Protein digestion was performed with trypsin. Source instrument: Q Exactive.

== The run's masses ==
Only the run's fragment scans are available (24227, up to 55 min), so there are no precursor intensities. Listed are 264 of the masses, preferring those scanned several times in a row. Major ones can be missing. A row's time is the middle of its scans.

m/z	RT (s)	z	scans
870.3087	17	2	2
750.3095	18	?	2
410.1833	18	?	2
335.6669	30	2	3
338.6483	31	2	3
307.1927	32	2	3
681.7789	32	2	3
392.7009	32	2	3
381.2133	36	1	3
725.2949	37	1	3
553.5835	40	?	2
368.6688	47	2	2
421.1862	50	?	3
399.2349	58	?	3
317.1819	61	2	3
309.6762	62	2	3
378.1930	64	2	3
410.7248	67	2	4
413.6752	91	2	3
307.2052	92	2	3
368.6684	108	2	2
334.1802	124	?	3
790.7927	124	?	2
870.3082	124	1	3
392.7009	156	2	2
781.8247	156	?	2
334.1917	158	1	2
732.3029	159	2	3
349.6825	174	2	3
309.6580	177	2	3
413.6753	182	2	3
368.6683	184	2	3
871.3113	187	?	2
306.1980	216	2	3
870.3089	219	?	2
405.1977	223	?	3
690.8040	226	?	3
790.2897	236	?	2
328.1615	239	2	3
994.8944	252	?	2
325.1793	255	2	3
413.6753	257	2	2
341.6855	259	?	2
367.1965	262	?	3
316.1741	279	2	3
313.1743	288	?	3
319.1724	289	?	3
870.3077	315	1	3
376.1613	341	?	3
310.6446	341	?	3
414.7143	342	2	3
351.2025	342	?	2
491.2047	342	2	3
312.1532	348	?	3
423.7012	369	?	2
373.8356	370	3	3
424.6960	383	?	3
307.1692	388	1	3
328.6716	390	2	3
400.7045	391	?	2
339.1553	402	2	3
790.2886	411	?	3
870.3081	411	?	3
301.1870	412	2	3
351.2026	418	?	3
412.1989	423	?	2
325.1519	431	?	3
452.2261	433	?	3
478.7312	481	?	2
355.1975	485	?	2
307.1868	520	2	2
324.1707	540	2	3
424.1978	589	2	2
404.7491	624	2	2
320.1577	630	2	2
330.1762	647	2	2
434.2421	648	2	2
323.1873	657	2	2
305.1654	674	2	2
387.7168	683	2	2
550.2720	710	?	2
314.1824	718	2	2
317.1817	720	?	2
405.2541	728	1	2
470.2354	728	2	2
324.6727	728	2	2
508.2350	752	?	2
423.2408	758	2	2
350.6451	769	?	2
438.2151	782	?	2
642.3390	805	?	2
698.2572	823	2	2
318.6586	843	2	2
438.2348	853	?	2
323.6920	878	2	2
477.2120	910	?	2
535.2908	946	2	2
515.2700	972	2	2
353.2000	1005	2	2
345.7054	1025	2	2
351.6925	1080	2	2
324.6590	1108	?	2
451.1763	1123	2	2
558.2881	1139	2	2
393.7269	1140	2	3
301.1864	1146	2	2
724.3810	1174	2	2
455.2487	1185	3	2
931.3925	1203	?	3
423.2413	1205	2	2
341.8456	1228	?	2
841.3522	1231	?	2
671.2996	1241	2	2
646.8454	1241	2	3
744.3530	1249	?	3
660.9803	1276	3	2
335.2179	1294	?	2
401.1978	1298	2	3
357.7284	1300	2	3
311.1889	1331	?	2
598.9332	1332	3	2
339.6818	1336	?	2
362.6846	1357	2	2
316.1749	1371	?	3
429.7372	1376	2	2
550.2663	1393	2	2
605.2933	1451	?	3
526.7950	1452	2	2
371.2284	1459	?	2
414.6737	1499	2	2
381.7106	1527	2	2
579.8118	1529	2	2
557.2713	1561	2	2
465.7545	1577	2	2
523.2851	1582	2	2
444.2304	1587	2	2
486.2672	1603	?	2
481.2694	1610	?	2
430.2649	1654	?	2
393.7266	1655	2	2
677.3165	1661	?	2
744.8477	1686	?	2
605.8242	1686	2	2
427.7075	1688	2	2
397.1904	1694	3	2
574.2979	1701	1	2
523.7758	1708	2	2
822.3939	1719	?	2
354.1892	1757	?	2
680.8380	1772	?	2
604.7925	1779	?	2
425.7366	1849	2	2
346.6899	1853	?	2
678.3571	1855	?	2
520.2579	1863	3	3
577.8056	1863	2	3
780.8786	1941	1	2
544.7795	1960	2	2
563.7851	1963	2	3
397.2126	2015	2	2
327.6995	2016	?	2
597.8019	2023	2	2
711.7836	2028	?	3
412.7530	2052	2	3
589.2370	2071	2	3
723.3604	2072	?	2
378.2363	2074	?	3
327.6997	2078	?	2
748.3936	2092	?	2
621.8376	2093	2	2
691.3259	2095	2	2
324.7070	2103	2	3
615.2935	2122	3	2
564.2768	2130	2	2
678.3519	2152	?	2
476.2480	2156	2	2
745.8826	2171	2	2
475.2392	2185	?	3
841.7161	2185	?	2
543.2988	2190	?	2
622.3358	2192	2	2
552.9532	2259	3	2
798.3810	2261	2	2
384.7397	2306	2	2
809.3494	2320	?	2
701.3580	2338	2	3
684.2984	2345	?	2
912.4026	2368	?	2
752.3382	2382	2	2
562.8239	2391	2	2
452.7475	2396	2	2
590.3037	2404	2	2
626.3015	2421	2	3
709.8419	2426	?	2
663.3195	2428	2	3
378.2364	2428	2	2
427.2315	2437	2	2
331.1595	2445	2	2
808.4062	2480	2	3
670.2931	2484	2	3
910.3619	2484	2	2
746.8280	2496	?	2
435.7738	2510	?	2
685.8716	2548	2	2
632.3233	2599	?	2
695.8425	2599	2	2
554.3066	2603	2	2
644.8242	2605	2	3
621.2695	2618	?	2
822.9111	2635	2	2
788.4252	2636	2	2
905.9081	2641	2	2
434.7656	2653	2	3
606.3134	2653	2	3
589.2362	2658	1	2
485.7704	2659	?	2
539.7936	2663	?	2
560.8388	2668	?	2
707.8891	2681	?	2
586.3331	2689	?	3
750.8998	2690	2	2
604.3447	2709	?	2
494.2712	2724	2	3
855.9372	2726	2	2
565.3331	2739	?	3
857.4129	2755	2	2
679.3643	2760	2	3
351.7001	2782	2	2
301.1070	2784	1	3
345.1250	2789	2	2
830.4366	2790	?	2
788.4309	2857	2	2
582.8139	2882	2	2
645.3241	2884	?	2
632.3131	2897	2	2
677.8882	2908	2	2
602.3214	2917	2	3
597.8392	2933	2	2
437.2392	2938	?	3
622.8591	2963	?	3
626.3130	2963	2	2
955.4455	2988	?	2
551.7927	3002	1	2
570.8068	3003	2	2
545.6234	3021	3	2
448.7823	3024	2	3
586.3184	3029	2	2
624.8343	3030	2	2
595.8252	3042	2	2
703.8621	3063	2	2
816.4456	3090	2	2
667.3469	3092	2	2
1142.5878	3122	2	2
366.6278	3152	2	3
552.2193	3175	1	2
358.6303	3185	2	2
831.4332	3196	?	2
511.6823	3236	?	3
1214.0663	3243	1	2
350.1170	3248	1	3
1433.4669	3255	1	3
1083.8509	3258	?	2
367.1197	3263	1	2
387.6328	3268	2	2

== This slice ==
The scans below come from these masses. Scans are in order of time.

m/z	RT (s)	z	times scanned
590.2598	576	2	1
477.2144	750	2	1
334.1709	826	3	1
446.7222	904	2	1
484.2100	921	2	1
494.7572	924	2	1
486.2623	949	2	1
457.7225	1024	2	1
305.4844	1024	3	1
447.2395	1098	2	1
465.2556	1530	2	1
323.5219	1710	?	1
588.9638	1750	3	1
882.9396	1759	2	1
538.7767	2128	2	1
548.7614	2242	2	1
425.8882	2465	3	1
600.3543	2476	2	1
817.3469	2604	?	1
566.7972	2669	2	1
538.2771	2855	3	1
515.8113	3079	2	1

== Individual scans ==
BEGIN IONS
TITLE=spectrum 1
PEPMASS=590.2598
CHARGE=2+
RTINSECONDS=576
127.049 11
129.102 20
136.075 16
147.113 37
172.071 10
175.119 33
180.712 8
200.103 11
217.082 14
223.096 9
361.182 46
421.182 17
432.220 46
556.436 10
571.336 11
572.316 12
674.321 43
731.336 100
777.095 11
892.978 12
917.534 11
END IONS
Marked peaks: -
Top hit: not identified

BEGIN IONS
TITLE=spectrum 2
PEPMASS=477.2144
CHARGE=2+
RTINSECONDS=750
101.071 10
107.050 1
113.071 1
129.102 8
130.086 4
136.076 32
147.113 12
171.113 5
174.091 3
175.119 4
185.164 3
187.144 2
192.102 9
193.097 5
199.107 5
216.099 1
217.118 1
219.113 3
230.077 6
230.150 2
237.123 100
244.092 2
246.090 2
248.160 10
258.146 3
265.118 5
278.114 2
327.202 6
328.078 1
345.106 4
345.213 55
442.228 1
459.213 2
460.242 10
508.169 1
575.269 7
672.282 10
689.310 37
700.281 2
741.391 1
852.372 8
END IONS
Marked peaks: 129.102 [y1-H2O] | 130.086 [y1-NH3] | 136.076 [immonium Y] | 147.113 [y1] | 171.113 [internal PT-CO] | 199.107 [internal PT] | 230.077 [internal ND] | 230.150 [y2-H2O] | 237.123 [a2] | 248.160 [y2] | 265.118 [b2] | 278.114 [internal YN] | 327.202 [y3-H2O] | 345.106 [internal NDD] | 345.213 [y3] | 442.228 [y4-H2O] | 460.242 [y4] | 508.169 [internal YNDD] | 575.269 [y5] | 672.282 [y6-NH3] | 689.310 [y6] | 852.372 [y7]
Top hit: TYNDDPTK (confidence 99%)

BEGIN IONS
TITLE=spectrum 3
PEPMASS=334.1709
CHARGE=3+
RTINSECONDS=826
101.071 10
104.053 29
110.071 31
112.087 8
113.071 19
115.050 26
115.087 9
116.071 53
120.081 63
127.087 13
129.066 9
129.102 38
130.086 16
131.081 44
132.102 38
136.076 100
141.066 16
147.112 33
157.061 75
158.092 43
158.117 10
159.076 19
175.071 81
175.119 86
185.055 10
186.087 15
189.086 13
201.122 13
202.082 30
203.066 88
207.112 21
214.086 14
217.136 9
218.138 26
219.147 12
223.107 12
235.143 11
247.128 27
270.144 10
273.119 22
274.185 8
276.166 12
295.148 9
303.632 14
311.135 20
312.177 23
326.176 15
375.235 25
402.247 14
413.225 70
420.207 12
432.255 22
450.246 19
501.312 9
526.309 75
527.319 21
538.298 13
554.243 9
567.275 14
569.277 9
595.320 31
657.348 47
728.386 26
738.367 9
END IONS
Marked peaks: 104.053 [immonium M] | 110.071 [immonium H] | 112.087 [immonium R-NH3] | 131.081 [a2] | 141.066 [b2-H2O] | 158.092 [y1-NH3] | 159.076 [b2] | 175.119 [y1] | 273.119 [b3] | 295.148 [y2-NH3] | 312.177 [y2] | 413.225 [y3] | 526.309 [y4] | 657.348 [y5] | 728.386 [y6]
Top hit: ASNAMITHR (confidence 99%)

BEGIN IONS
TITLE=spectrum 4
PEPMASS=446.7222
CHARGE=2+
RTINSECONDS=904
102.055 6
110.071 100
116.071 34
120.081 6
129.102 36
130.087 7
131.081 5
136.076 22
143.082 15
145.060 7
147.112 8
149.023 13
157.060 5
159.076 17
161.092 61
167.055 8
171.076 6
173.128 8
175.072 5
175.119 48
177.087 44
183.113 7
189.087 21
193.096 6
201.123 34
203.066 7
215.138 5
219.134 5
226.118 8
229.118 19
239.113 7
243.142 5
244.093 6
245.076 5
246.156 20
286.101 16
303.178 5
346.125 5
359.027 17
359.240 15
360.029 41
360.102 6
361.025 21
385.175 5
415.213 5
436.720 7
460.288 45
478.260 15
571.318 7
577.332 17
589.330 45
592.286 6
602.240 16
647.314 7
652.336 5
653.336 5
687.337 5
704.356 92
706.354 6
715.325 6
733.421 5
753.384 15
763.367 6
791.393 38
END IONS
Marked peaks: 102.055 [immonium E] | 161.092 [a2] | 171.076 [b2-H2O] | 175.119 [y1] | 189.087 [b2] | 246.156 [y2] | 286.101 [b3-H2O] | 346.125 [internal DET] | 359.240 [y3] | 460.288 [y4] | 571.318 [y5-H2O] | 589.330 [y5] | 704.356 [y6] | 791.393 [y7]
Top hit: TSDETLAR (confidence 99%)

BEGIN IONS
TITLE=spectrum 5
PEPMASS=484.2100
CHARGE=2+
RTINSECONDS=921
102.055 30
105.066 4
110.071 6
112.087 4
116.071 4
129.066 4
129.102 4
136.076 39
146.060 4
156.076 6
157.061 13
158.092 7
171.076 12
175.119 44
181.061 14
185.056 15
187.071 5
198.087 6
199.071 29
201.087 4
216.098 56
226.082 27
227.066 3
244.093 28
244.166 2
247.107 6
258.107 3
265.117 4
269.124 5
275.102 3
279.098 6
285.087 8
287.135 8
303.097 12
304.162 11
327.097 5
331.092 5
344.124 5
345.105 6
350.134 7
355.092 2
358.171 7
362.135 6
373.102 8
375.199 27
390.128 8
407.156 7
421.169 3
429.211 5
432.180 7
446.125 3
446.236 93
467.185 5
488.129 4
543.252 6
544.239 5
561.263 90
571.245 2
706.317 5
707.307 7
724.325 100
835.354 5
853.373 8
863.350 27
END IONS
Marked peaks: 102.055 [immonium E] | 112.087 [immonium R-NH3] | 136.076 [immonium Y] | 158.092 [y1-NH3] | 175.119 [y1] | 187.071 [internal DA] | 201.087 [internal AE] | 216.098 [a2] | 226.082 [b2-H2O] | 227.066 [b2-NH3] | 244.093 [b2] | 258.107 [internal DAA] | 279.098 [internal YD] | 287.135 [y2-NH3] | 304.162 [y2] | 350.134 [internal YDA] | 358.171 [y3-NH3] | 375.199 [y3] | 390.128 [b3-NH3] | 407.156 [b3] | 421.169 [internal YDAA] | 429.211 [y4-NH3] | 446.236 [y4] | 543.252 [y5-H2O] | 544.239 [y5-NH3] | 561.263 [y5] | 706.317 [y6-H2O] | 707.307 [y6-NH3] | 724.325 [y6] | 835.354 [y7-H2O] | 853.373 [y7]
Top hit: NEYDAAER (confidence 99%)

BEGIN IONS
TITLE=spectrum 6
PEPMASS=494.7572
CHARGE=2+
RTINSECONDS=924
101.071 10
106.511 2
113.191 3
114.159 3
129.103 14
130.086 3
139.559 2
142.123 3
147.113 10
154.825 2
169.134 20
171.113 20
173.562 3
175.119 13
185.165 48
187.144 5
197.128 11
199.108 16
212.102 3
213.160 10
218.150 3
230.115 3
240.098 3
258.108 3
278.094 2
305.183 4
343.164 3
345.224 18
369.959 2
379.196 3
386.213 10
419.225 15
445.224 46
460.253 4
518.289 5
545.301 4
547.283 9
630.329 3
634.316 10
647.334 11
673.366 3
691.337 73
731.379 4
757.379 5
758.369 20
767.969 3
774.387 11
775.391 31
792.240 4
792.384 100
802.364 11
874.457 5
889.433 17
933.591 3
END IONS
Marked peaks: 169.134 [a2] | 171.113 [internal AV] | 175.119 [y1] | 197.128 [b2] | 199.108 [internal PT] | 345.224 [y3] | 445.224 [y9++] | 460.253 [y4] | 547.283 [y5] | 634.316 [y6] | 691.337 [y7] | 792.384 [y8] | 889.433 [y9]
Top hit: VPTGSSDAVR (confidence 99%)

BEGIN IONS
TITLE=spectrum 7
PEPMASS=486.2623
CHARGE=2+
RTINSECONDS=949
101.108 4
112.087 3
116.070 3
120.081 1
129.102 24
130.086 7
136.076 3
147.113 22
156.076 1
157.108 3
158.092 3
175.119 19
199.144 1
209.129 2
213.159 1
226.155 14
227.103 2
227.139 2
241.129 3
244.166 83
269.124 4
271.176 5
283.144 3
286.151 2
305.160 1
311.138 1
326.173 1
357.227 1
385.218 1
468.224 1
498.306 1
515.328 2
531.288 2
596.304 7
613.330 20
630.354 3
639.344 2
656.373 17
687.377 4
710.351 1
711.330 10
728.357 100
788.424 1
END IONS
Marked peaks: 101.108 [immonium K] | 112.087 [immonium R-NH3] | 129.102 [y1-H2O] | 130.086 [y1-NH3] | 147.113 [y1] | 213.159 [internal VL] | 226.155 [y2-H2O] | 227.139 [y2-NH3] | 244.166 [y2] | 269.124 [b2-NH3] | 286.151 [b2] | 357.227 [a3] | 385.218 [b3] | 498.306 [b4] | 596.304 [b5-NH3] | 613.330 [b5] | 710.351 [b6-H2O] | 711.330 [b6-NH3] | 728.357 [b6]
Top hit: REVLDDPK (confidence 99%)

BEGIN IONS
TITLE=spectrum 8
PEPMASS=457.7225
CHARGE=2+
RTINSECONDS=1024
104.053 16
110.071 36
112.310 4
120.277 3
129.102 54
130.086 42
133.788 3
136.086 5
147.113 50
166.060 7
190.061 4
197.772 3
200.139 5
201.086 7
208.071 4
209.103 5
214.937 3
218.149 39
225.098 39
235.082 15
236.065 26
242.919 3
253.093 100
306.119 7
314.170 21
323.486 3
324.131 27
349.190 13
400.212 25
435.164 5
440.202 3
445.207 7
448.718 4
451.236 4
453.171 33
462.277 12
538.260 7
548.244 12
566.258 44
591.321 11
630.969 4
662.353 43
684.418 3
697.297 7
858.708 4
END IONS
Marked peaks: 104.053 [immonium M] | 110.071 [immonium H] | 129.102 [y1-H2O] | 130.086 [y1-NH3] | 147.113 [y1] | 200.139 [y2-H2O] | 201.086 [internal AE] | 209.103 [internal HA] | 218.149 [y2] | 225.098 [a2] | 235.082 [b2-H2O] | 253.093 [b2] | 306.119 [b3-H2O] | 314.170 [internal AEL] | 324.131 [b3] | 349.190 [y3] | 400.212 [y7++] | 435.164 [b4-H2O] | 448.718 [parent-H2O++] | 453.171 [b4] | 462.277 [y4] | 538.260 [a5] | 548.244 [b5-H2O] | 566.258 [b5] | 591.321 [y5] | 662.353 [y6] | 697.297 [b6]
Top hit: DHAELMAK (confidence 99%)

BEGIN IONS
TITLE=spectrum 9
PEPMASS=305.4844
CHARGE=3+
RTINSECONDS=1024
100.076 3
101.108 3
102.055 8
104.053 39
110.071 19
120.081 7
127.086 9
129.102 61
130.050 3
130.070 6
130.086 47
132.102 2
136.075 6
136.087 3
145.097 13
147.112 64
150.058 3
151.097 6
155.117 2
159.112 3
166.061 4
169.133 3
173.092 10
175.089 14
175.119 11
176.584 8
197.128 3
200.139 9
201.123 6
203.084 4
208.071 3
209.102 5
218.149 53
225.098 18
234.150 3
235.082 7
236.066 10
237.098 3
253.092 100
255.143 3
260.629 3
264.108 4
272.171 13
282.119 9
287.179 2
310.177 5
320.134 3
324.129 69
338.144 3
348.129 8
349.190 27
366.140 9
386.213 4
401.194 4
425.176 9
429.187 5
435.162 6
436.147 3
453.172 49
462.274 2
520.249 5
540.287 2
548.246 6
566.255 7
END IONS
Same neutral mass as scan 8, in a different charge state and at about the same time. Shared peaks include scan 8's b2, b3, b4, b5, y1, y2, y3 and y4.
Marked peaks: 101.108 [immonium K] | 102.055 [immonium E] | 104.053 [immonium M] | 110.071 [immonium H] | 129.102 [y1-H2O] | 130.086 [y1-NH3] | 147.112 [y1] | 175.089 [internal MA-CO] | 200.139 [y2-H2O] | 201.123 [y2-NH3] | 203.084 [internal MA] | 209.102 [internal HA] | 218.149 [y2] | 225.098 [a2] | 235.082 [b2-H2O] | 253.092 [b2] | 320.134 [internal HAE-H2O] | 324.129 [b3] | 338.144 [internal HAE] | 349.190 [y3] | 425.176 [a4] | 435.162 [b4-H2O] | 453.172 [b4] | 462.274 [y4] | 548.246 [b5-H2O] | 566.255 [b5]
Top hit: DHAELMAK (confidence 99%)

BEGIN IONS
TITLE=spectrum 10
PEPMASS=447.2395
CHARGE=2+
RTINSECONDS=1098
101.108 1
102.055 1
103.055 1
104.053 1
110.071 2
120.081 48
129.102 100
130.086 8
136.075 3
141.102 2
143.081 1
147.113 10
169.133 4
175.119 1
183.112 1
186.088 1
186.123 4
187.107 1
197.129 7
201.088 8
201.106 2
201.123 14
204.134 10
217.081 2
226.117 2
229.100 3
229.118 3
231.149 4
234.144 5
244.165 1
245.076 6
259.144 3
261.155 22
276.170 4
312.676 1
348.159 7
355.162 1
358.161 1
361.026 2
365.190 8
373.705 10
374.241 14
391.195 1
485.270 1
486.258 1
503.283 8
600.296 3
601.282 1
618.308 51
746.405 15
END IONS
Marked peaks: 101.108 [immonium K] | 102.055 [immonium E] | 120.081 [immonium F] | 129.102 [y1-H2O] | 130.086 [y1-NH3] | 147.113 [y1] | 186.123 [y2-H2O] | 187.107 [y2-NH3] | 204.134 [y2] | 217.081 [internal DE-CO] | 245.076 [internal DE] | 259.144 [b2-NH3] | 261.155 [y3] | 276.170 [b2] | 358.161 [internal DEL] | 365.190 [y7-NH3++] | 373.705 [y7++] | 374.241 [y4] | 391.195 [b3] | 485.270 [y5-H2O] | 486.258 [y5-NH3] | 503.283 [y5] | 600.296 [y6-H2O] | 601.282 [y6-NH3] | 618.308 [y6] | 746.405 [y7]
Top hit: FKDELGGK (confidence 99%)

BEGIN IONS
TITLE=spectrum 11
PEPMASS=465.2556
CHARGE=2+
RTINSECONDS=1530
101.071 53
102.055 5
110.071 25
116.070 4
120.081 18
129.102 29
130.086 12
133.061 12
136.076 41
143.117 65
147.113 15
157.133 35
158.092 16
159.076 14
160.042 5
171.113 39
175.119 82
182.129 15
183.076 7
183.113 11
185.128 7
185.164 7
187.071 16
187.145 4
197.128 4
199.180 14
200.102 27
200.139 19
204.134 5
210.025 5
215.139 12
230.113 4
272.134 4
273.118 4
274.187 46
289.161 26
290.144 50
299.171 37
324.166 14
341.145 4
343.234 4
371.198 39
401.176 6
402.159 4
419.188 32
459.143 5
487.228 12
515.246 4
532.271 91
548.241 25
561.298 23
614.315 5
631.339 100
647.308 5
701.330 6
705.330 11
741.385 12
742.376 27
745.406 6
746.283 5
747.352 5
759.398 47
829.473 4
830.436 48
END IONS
Marked peaks: 101.071 [immonium Q] | 102.055 [immonium E] | 143.117 [a2] | 158.092 [y1-NH3] | 171.113 [b2] | 175.119 [y1] | 200.102 [internal AQ] | 272.134 [y2-H2O] | 273.118 [y2-NH3] | 290.144 [y2] | 299.171 [b3] | 371.198 [y6-H2O++] | 401.176 [y3-H2O] | 402.159 [y3-NH3] | 419.188 [y3] | 515.246 [y4-NH3] | 532.271 [y4] | 614.315 [y5-NH3] | 631.339 [y5] | 741.385 [y6-H2O] | 742.376 [y6-NH3] | 759.398 [y6] | 830.436 [y7]
Top hit: VAQVLEDR (confidence 99%)

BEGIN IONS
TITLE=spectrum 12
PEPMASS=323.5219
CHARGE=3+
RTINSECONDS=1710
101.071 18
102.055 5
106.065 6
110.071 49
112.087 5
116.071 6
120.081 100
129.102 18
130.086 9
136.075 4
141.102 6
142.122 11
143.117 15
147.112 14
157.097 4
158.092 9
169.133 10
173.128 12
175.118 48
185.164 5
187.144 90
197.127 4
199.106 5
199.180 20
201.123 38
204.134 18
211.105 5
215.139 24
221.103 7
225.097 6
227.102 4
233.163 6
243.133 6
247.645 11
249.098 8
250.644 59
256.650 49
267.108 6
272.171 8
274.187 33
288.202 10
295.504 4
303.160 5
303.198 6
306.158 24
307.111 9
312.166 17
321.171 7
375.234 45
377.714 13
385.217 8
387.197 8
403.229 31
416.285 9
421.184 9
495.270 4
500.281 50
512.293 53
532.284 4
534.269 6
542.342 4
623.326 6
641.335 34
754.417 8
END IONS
Marked peaks: 102.055 [immonium E] | 110.071 [immonium H] | 112.087 [immonium R-NH3] | 158.092 [y1-NH3] | 173.128 [internal SL-CO] | 175.118 [y1] | 187.144 [a2] | 197.127 [b2-H2O] | 201.123 [internal SL] | 215.139 [b2] | 225.097 [internal HS] | 243.133 [internal LE] | 247.645 [y4-H2O++] | 249.098 [internal EH-H2O] | 256.650 [y4++] | 267.108 [internal EH] | 288.202 [y2] | 312.166 [y5-H2O++] | 321.171 [y5++] | 375.234 [y3] | 377.714 [y6++] | 495.270 [y4-NH3] | 512.293 [y4] | 623.326 [y5-H2O] | 641.335 [y5] | 754.417 [y6]
Top hit: TILEHSLR (confidence 99%)

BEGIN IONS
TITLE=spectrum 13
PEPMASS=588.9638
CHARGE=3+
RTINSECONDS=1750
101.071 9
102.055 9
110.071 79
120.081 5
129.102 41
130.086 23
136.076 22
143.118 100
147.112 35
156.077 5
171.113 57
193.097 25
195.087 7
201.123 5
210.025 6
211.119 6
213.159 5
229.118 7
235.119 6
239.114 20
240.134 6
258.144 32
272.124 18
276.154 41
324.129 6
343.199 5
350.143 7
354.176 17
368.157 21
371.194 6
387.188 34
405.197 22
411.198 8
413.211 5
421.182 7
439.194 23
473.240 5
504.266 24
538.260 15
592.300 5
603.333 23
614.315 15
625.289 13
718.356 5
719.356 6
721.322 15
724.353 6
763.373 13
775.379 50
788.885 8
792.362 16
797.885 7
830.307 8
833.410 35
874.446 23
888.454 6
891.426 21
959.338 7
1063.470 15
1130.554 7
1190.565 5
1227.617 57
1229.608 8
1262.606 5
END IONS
Marked peaks: 101.071 [immonium Q] | 102.055 [immonium E] | 110.071 [immonium H] | 129.102 [y1-H2O] | 130.086 [y1-NH3] | 143.118 [a2] | 147.112 [y1] | 171.113 [b2] | 201.123 [internal VE-CO] | 211.119 [internal TH-CO] | 229.118 [internal VE] | 235.119 [internal HP] | 239.114 [internal TH] | 258.144 [y2-H2O] | 272.124 [internal VGD] | 276.154 [y2] | 350.143 [internal ETH-H2O] | 354.176 [internal PGAQ] | 368.157 [internal ETH] | 371.194 [internal VGDV] | 387.188 [y3-H2O] | 405.197 [y3] | 439.194 [internal AETH] | 504.266 [y4] | 538.260 [b5] | 603.333 [y5] | 614.315 [y12++] | 718.356 [y6] | 724.353 [y14-H2O++] | 763.373 [b8] | 775.379 [y7] | 788.885 [y15-H2O++] | 797.885 [y15++] | 833.410 [y16++] | 874.446 [y8] | 891.426 [b9] | 1130.554 [y11] | 1227.617 [y12]
Top hit: VAETHPGAQVGDVVEEK (confidence 99%)

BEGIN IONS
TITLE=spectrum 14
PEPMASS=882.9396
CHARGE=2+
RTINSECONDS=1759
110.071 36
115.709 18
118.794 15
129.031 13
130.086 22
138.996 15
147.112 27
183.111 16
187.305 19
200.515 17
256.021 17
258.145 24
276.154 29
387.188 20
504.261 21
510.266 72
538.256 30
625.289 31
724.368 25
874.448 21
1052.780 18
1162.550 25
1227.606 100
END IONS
The same neutral mass as scan 13, in a different charge state and at about the same time. Shared peaks include that scan's b5, y1, y2, y4, y8 and y12.
Marked peaks: 110.071 [immonium H] | 130.086 [y1-NH3] | 147.112 [y1] | 258.145 [y2-H2O] | 276.154 [y2] | 387.188 [y3-H2O] | 504.261 [y4] | 510.266 [a5] | 538.256 [b5] | 724.368 [y14-H2O++] | 874.448 [y8] | 1162.550 [b12] | 1227.606 [y12]
Top hit: VAETHPGAQVGDVVEEK (confidence 90%)

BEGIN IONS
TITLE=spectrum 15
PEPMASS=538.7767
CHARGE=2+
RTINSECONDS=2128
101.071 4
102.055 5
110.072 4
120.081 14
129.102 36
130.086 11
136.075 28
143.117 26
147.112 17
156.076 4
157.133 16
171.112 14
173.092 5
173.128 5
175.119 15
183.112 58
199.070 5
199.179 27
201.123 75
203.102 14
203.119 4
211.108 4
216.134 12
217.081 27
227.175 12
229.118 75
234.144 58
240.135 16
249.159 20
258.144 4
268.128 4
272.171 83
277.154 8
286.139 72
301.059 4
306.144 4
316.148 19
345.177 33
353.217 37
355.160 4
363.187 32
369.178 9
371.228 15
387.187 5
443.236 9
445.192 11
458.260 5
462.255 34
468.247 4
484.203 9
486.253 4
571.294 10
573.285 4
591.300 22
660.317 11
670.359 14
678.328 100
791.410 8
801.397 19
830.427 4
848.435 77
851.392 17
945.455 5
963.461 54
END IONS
Marked peaks: 102.055 [immonium E] | 129.102 [y1-H2O] | 130.086 [y1-NH3] | 143.117 [internal GL-CO] | 147.112 [y1] | 171.112 [internal GL] | 199.070 [internal SE-H2O] | 201.123 [a2] | 211.108 [b2-H2O] | 216.134 [y2-H2O] | 217.081 [internal SE] | 229.118 [b2] | 234.144 [y2] | 258.144 [a3] | 268.128 [b3-H2O] | 286.139 [b3] | 316.148 [internal SEV] | 345.177 [y3-H2O] | 363.187 [y3] | 387.187 [internal GLSE] | 445.192 [internal SEVE] | 458.260 [a5] | 462.255 [y4] | 468.247 [b5-H2O] | 486.253 [b5] | 573.285 [y5-H2O] | 591.300 [y5] | 660.317 [y6-H2O] | 678.328 [y6] | 791.410 [y7] | 830.427 [y8-H2O] | 848.435 [y8] | 945.455 [y9-H2O] | 963.461 [y9]
Top hit: LDGLSEVESK (confidence 99%)

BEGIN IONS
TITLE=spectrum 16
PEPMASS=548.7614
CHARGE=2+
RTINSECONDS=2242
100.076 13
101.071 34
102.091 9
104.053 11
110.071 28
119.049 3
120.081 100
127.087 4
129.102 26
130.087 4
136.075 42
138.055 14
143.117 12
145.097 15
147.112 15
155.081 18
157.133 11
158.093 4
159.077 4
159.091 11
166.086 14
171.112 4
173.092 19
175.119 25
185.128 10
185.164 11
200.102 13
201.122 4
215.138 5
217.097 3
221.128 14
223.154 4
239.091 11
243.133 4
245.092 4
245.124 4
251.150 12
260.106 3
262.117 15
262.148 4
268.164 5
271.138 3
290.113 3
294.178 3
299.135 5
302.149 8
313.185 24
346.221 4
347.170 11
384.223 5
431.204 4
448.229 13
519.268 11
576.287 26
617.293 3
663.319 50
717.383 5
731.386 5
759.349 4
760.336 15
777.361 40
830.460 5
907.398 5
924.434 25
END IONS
Marked peaks: 120.081 [immonium F] | 145.097 [a2] | 155.081 [b2-H2O] | 158.093 [y1-NH3] | 159.091 [immonium W] | 173.092 [b2] | 175.119 [y1] | 245.124 [y2-NH3] | 262.117 [internal FN] | 262.148 [y2] | 302.149 [b3-H2O] | 431.204 [y3-NH3] | 448.229 [y3] | 519.268 [y4] | 576.287 [y5] | 663.319 [y6] | 759.349 [y7-H2O] | 760.336 [y7-NH3] | 777.361 [y7] | 907.398 [y8-NH3] | 924.434 [y8]
Top hit: ATFNSGAWSR (confidence 99%)

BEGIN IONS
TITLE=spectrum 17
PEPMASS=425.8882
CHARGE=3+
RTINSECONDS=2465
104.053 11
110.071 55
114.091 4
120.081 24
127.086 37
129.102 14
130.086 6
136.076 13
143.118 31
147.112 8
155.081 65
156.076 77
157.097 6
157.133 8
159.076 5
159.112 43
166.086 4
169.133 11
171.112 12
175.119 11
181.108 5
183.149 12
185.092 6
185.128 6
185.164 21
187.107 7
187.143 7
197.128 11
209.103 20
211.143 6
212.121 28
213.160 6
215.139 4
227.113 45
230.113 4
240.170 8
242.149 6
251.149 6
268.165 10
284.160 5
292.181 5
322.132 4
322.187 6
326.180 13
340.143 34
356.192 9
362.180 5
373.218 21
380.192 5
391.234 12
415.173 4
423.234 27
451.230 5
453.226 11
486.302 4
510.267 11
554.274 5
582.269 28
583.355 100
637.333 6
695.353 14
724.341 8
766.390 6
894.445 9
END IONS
Marked peaks: 104.053 [immonium M] | 110.071 [immonium H] | 156.076 [y1] | 209.103 [y2-H2O] | 212.121 [y4++] | 227.113 [y2] | 268.165 [internal PVA] | 284.160 [internal SPV] | 322.132 [b3-H2O] | 322.187 [internal AHI] | 326.180 [y3] | 340.143 [b3] | 362.180 [internal HIE-H2O] | 380.192 [internal HIE] | 423.234 [y4] | 451.230 [internal AHIE] | 453.226 [b4] | 510.267 [y5] | 554.274 [a5] | 582.269 [b5] | 695.353 [b6] | 766.390 [b7]
Top hit: MAHIELASPVAH (confidence 99%)

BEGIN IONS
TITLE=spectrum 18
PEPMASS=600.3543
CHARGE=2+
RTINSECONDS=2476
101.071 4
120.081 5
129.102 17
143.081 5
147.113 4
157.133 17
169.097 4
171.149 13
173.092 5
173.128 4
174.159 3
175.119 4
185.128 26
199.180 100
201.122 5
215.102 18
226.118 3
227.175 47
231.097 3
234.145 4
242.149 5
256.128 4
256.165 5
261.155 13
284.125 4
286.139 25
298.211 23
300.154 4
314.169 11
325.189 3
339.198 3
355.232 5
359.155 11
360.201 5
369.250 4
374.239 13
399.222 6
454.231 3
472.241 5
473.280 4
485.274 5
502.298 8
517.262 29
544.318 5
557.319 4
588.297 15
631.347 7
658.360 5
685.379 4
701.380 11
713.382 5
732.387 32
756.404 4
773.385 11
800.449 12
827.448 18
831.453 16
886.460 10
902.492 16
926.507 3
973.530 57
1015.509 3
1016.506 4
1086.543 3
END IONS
Marked peaks: 101.071 [immonium Q] | 129.102 [y1-H2O] | 143.081 [internal AA] | 147.113 [y1] | 157.133 [internal IA-CO] | 173.128 [internal VT-CO] | 185.128 [internal IA] | 199.180 [a2] | 201.122 [internal VT] | 227.175 [b2] | 231.097 [internal TE] | 242.149 [internal QL] | 256.165 [internal IAA] | 261.155 [y2] | 298.211 [b3] | 355.232 [internal IAAV] | 359.155 [internal TEQ] | 369.250 [b4] | 374.239 [y3] | 472.241 [internal TEQL] | 485.274 [y4-NH3] | 502.298 [y4] | 732.387 [y6] | 831.453 [y7] | 902.492 [y8] | 973.530 [y9]
Top hit: IIAAVTEQLNK (confidence 99%)

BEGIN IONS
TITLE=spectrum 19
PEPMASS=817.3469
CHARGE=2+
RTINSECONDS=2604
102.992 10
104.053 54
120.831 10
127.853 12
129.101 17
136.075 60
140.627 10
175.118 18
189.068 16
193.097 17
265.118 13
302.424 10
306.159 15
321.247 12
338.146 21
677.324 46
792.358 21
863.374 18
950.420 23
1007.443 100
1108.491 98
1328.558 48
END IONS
Marked peaks: 104.053 [immonium M] | 136.075 [immonium Y] | 175.118 [y1] | 189.068 [internal MG] | 265.118 [internal YT] | 306.159 [y2] | 677.324 [y5] | 792.358 [y6] | 950.420 [y8] | 1007.443 [y9] | 1108.491 [y10]
Top hit: SSMGYTGSADIEEMR (confidence 99%)

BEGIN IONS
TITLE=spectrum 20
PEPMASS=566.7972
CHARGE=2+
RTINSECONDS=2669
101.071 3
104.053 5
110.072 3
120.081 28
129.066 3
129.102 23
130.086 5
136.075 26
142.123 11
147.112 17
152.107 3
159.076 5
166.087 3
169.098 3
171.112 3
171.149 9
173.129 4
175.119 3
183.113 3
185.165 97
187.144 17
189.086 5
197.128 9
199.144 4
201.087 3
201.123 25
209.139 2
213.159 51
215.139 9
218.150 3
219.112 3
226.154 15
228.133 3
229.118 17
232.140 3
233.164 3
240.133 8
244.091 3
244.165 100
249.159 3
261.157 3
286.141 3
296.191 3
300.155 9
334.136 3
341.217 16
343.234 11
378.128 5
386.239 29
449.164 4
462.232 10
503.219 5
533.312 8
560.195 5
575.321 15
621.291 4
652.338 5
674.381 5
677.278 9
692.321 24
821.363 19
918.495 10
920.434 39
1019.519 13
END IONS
Marked peaks: 120.081 [immonium F] | 129.102 [y1-H2O] | 130.086 [y1-NH3] | 147.112 [y1] | 171.149 [internal VV-CO] | 185.165 [a2] | 199.144 [internal VV] | 201.087 [internal EA] | 201.123 [internal VE-CO] | 213.159 [b2] | 219.112 [internal AF] | 226.154 [y2-H2O] | 229.118 [internal VE] | 244.165 [y2] | 300.155 [internal VEA] | 334.136 [internal AFD] | 378.128 [internal FDD] | 449.164 [internal AFDD] | 621.291 [y5] | 692.321 [y6] | 821.363 [y7] | 920.434 [y8]
Top hit: IVVEAFDDPK (confidence 99%)

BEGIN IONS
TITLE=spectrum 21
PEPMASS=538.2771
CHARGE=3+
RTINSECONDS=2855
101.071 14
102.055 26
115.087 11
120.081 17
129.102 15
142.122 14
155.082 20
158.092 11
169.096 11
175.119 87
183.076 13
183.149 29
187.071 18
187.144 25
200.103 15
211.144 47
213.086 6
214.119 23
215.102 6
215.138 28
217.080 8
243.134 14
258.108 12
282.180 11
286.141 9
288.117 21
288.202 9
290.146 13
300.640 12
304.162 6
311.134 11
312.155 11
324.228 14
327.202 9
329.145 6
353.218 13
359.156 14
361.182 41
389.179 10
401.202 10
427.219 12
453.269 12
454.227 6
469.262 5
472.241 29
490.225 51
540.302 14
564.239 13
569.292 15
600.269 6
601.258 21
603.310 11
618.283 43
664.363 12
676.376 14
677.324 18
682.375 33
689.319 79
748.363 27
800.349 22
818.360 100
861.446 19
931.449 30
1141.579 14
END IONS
Marked peaks: 101.071 [immonium Q] | 102.055 [immonium E] | 158.092 [y1-NH3] | 169.096 [internal AP] | 175.119 [y1] | 183.149 [internal PL-CO] | 187.071 [internal DA] | 187.144 [a2] | 200.103 [internal AQ] | 211.144 [internal PL] | 215.138 [b2] | 217.080 [internal TD] | 243.134 [internal IE] | 258.108 [internal QE] | 282.180 [internal APL] | 288.117 [internal TDA] | 290.146 [y2] | 300.640 [y5-H2O++] | 311.134 [internal EAQ-H2O] | 312.155 [b3-H2O] | 324.228 [internal PLI] | 329.145 [internal EAQ] | 353.218 [internal AAPL] | 359.156 [internal TDAA] | 361.182 [y3] | 401.202 [b4] | 453.269 [internal PLIE] | 454.227 [b5-H2O] | 472.241 [b5] | 490.225 [y4] | 569.292 [b6] | 600.269 [y5-H2O] | 601.258 [y5-NH3] | 618.283 [y5] | 664.363 [b7-H2O] | 682.375 [b7] | 689.319 [y6] | 800.349 [y7-H2O] | 818.360 [y7] | 931.449 [y8] | 1141.579 [y10]
Top hit: LTDAAPLIEAQEADR (confidence 99%)

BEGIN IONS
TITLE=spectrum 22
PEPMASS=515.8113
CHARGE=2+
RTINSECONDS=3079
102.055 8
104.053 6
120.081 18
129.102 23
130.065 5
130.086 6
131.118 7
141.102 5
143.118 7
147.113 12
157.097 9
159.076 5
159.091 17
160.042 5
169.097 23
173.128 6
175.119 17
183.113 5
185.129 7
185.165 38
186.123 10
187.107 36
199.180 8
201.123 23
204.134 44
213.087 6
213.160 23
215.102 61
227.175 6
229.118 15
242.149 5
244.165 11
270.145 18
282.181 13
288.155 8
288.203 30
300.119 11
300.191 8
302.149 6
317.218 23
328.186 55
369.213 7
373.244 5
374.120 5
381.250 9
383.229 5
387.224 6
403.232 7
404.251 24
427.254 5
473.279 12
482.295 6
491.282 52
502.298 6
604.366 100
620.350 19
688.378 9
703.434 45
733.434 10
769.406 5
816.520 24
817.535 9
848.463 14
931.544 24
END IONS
Marked peaks: 129.102 [y1-H2O] | 130.086 [y1-NH3] | 147.113 [y1] | 173.128 [internal IS-CO] | 183.113 [internal IS-H2O] | 185.165 [internal LV-CO] | 186.123 [y2-H2O] | 187.107 [a2] | 201.123 [internal IS] | 204.134 [y2] | 213.160 [internal LV] | 215.102 [b2] | 229.118 [internal DL] | 270.145 [internal ISS-H2O] | 288.155 [internal ISS] | 300.191 [a3] | 317.218 [y3] | 328.186 [b3] | 387.224 [y4-NH3] | 404.251 [y4] | 427.254 [b4] | 491.282 [y5] | 604.366 [y6] | 703.434 [y7] | 816.520 [y8] | 931.544 [y9]
Top hit: VDLVISSLGK (confidence 99%)

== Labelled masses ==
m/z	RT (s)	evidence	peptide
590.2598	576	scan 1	unknown
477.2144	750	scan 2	TYNDDPTK
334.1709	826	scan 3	ASNAMITHR
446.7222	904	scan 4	TSDETLAR
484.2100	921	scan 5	NEYDAAER
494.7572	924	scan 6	VPTGSSDAVR
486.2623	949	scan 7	REVLDDPK
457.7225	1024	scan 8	DHAELMAK
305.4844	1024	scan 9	DHAELMAK
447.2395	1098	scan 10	FKDELGGK
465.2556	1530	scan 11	VAQVLEDR
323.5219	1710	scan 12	TILEHSLR
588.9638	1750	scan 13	VAETHPGAQVGDVVEEK
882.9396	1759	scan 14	VAETHPGAQVGDVVEEK
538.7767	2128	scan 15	LDGLSEVESK
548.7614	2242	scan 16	ATFNSGAWSR
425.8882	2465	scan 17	MAHIELASPVAH
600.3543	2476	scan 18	IIAAVTEQLNK
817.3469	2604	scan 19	SSMGYTGSADIEEMR
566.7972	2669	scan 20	IVVEAFDDPK
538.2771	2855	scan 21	LTDAAPLIEAQEADR
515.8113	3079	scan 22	VDLVISSLGK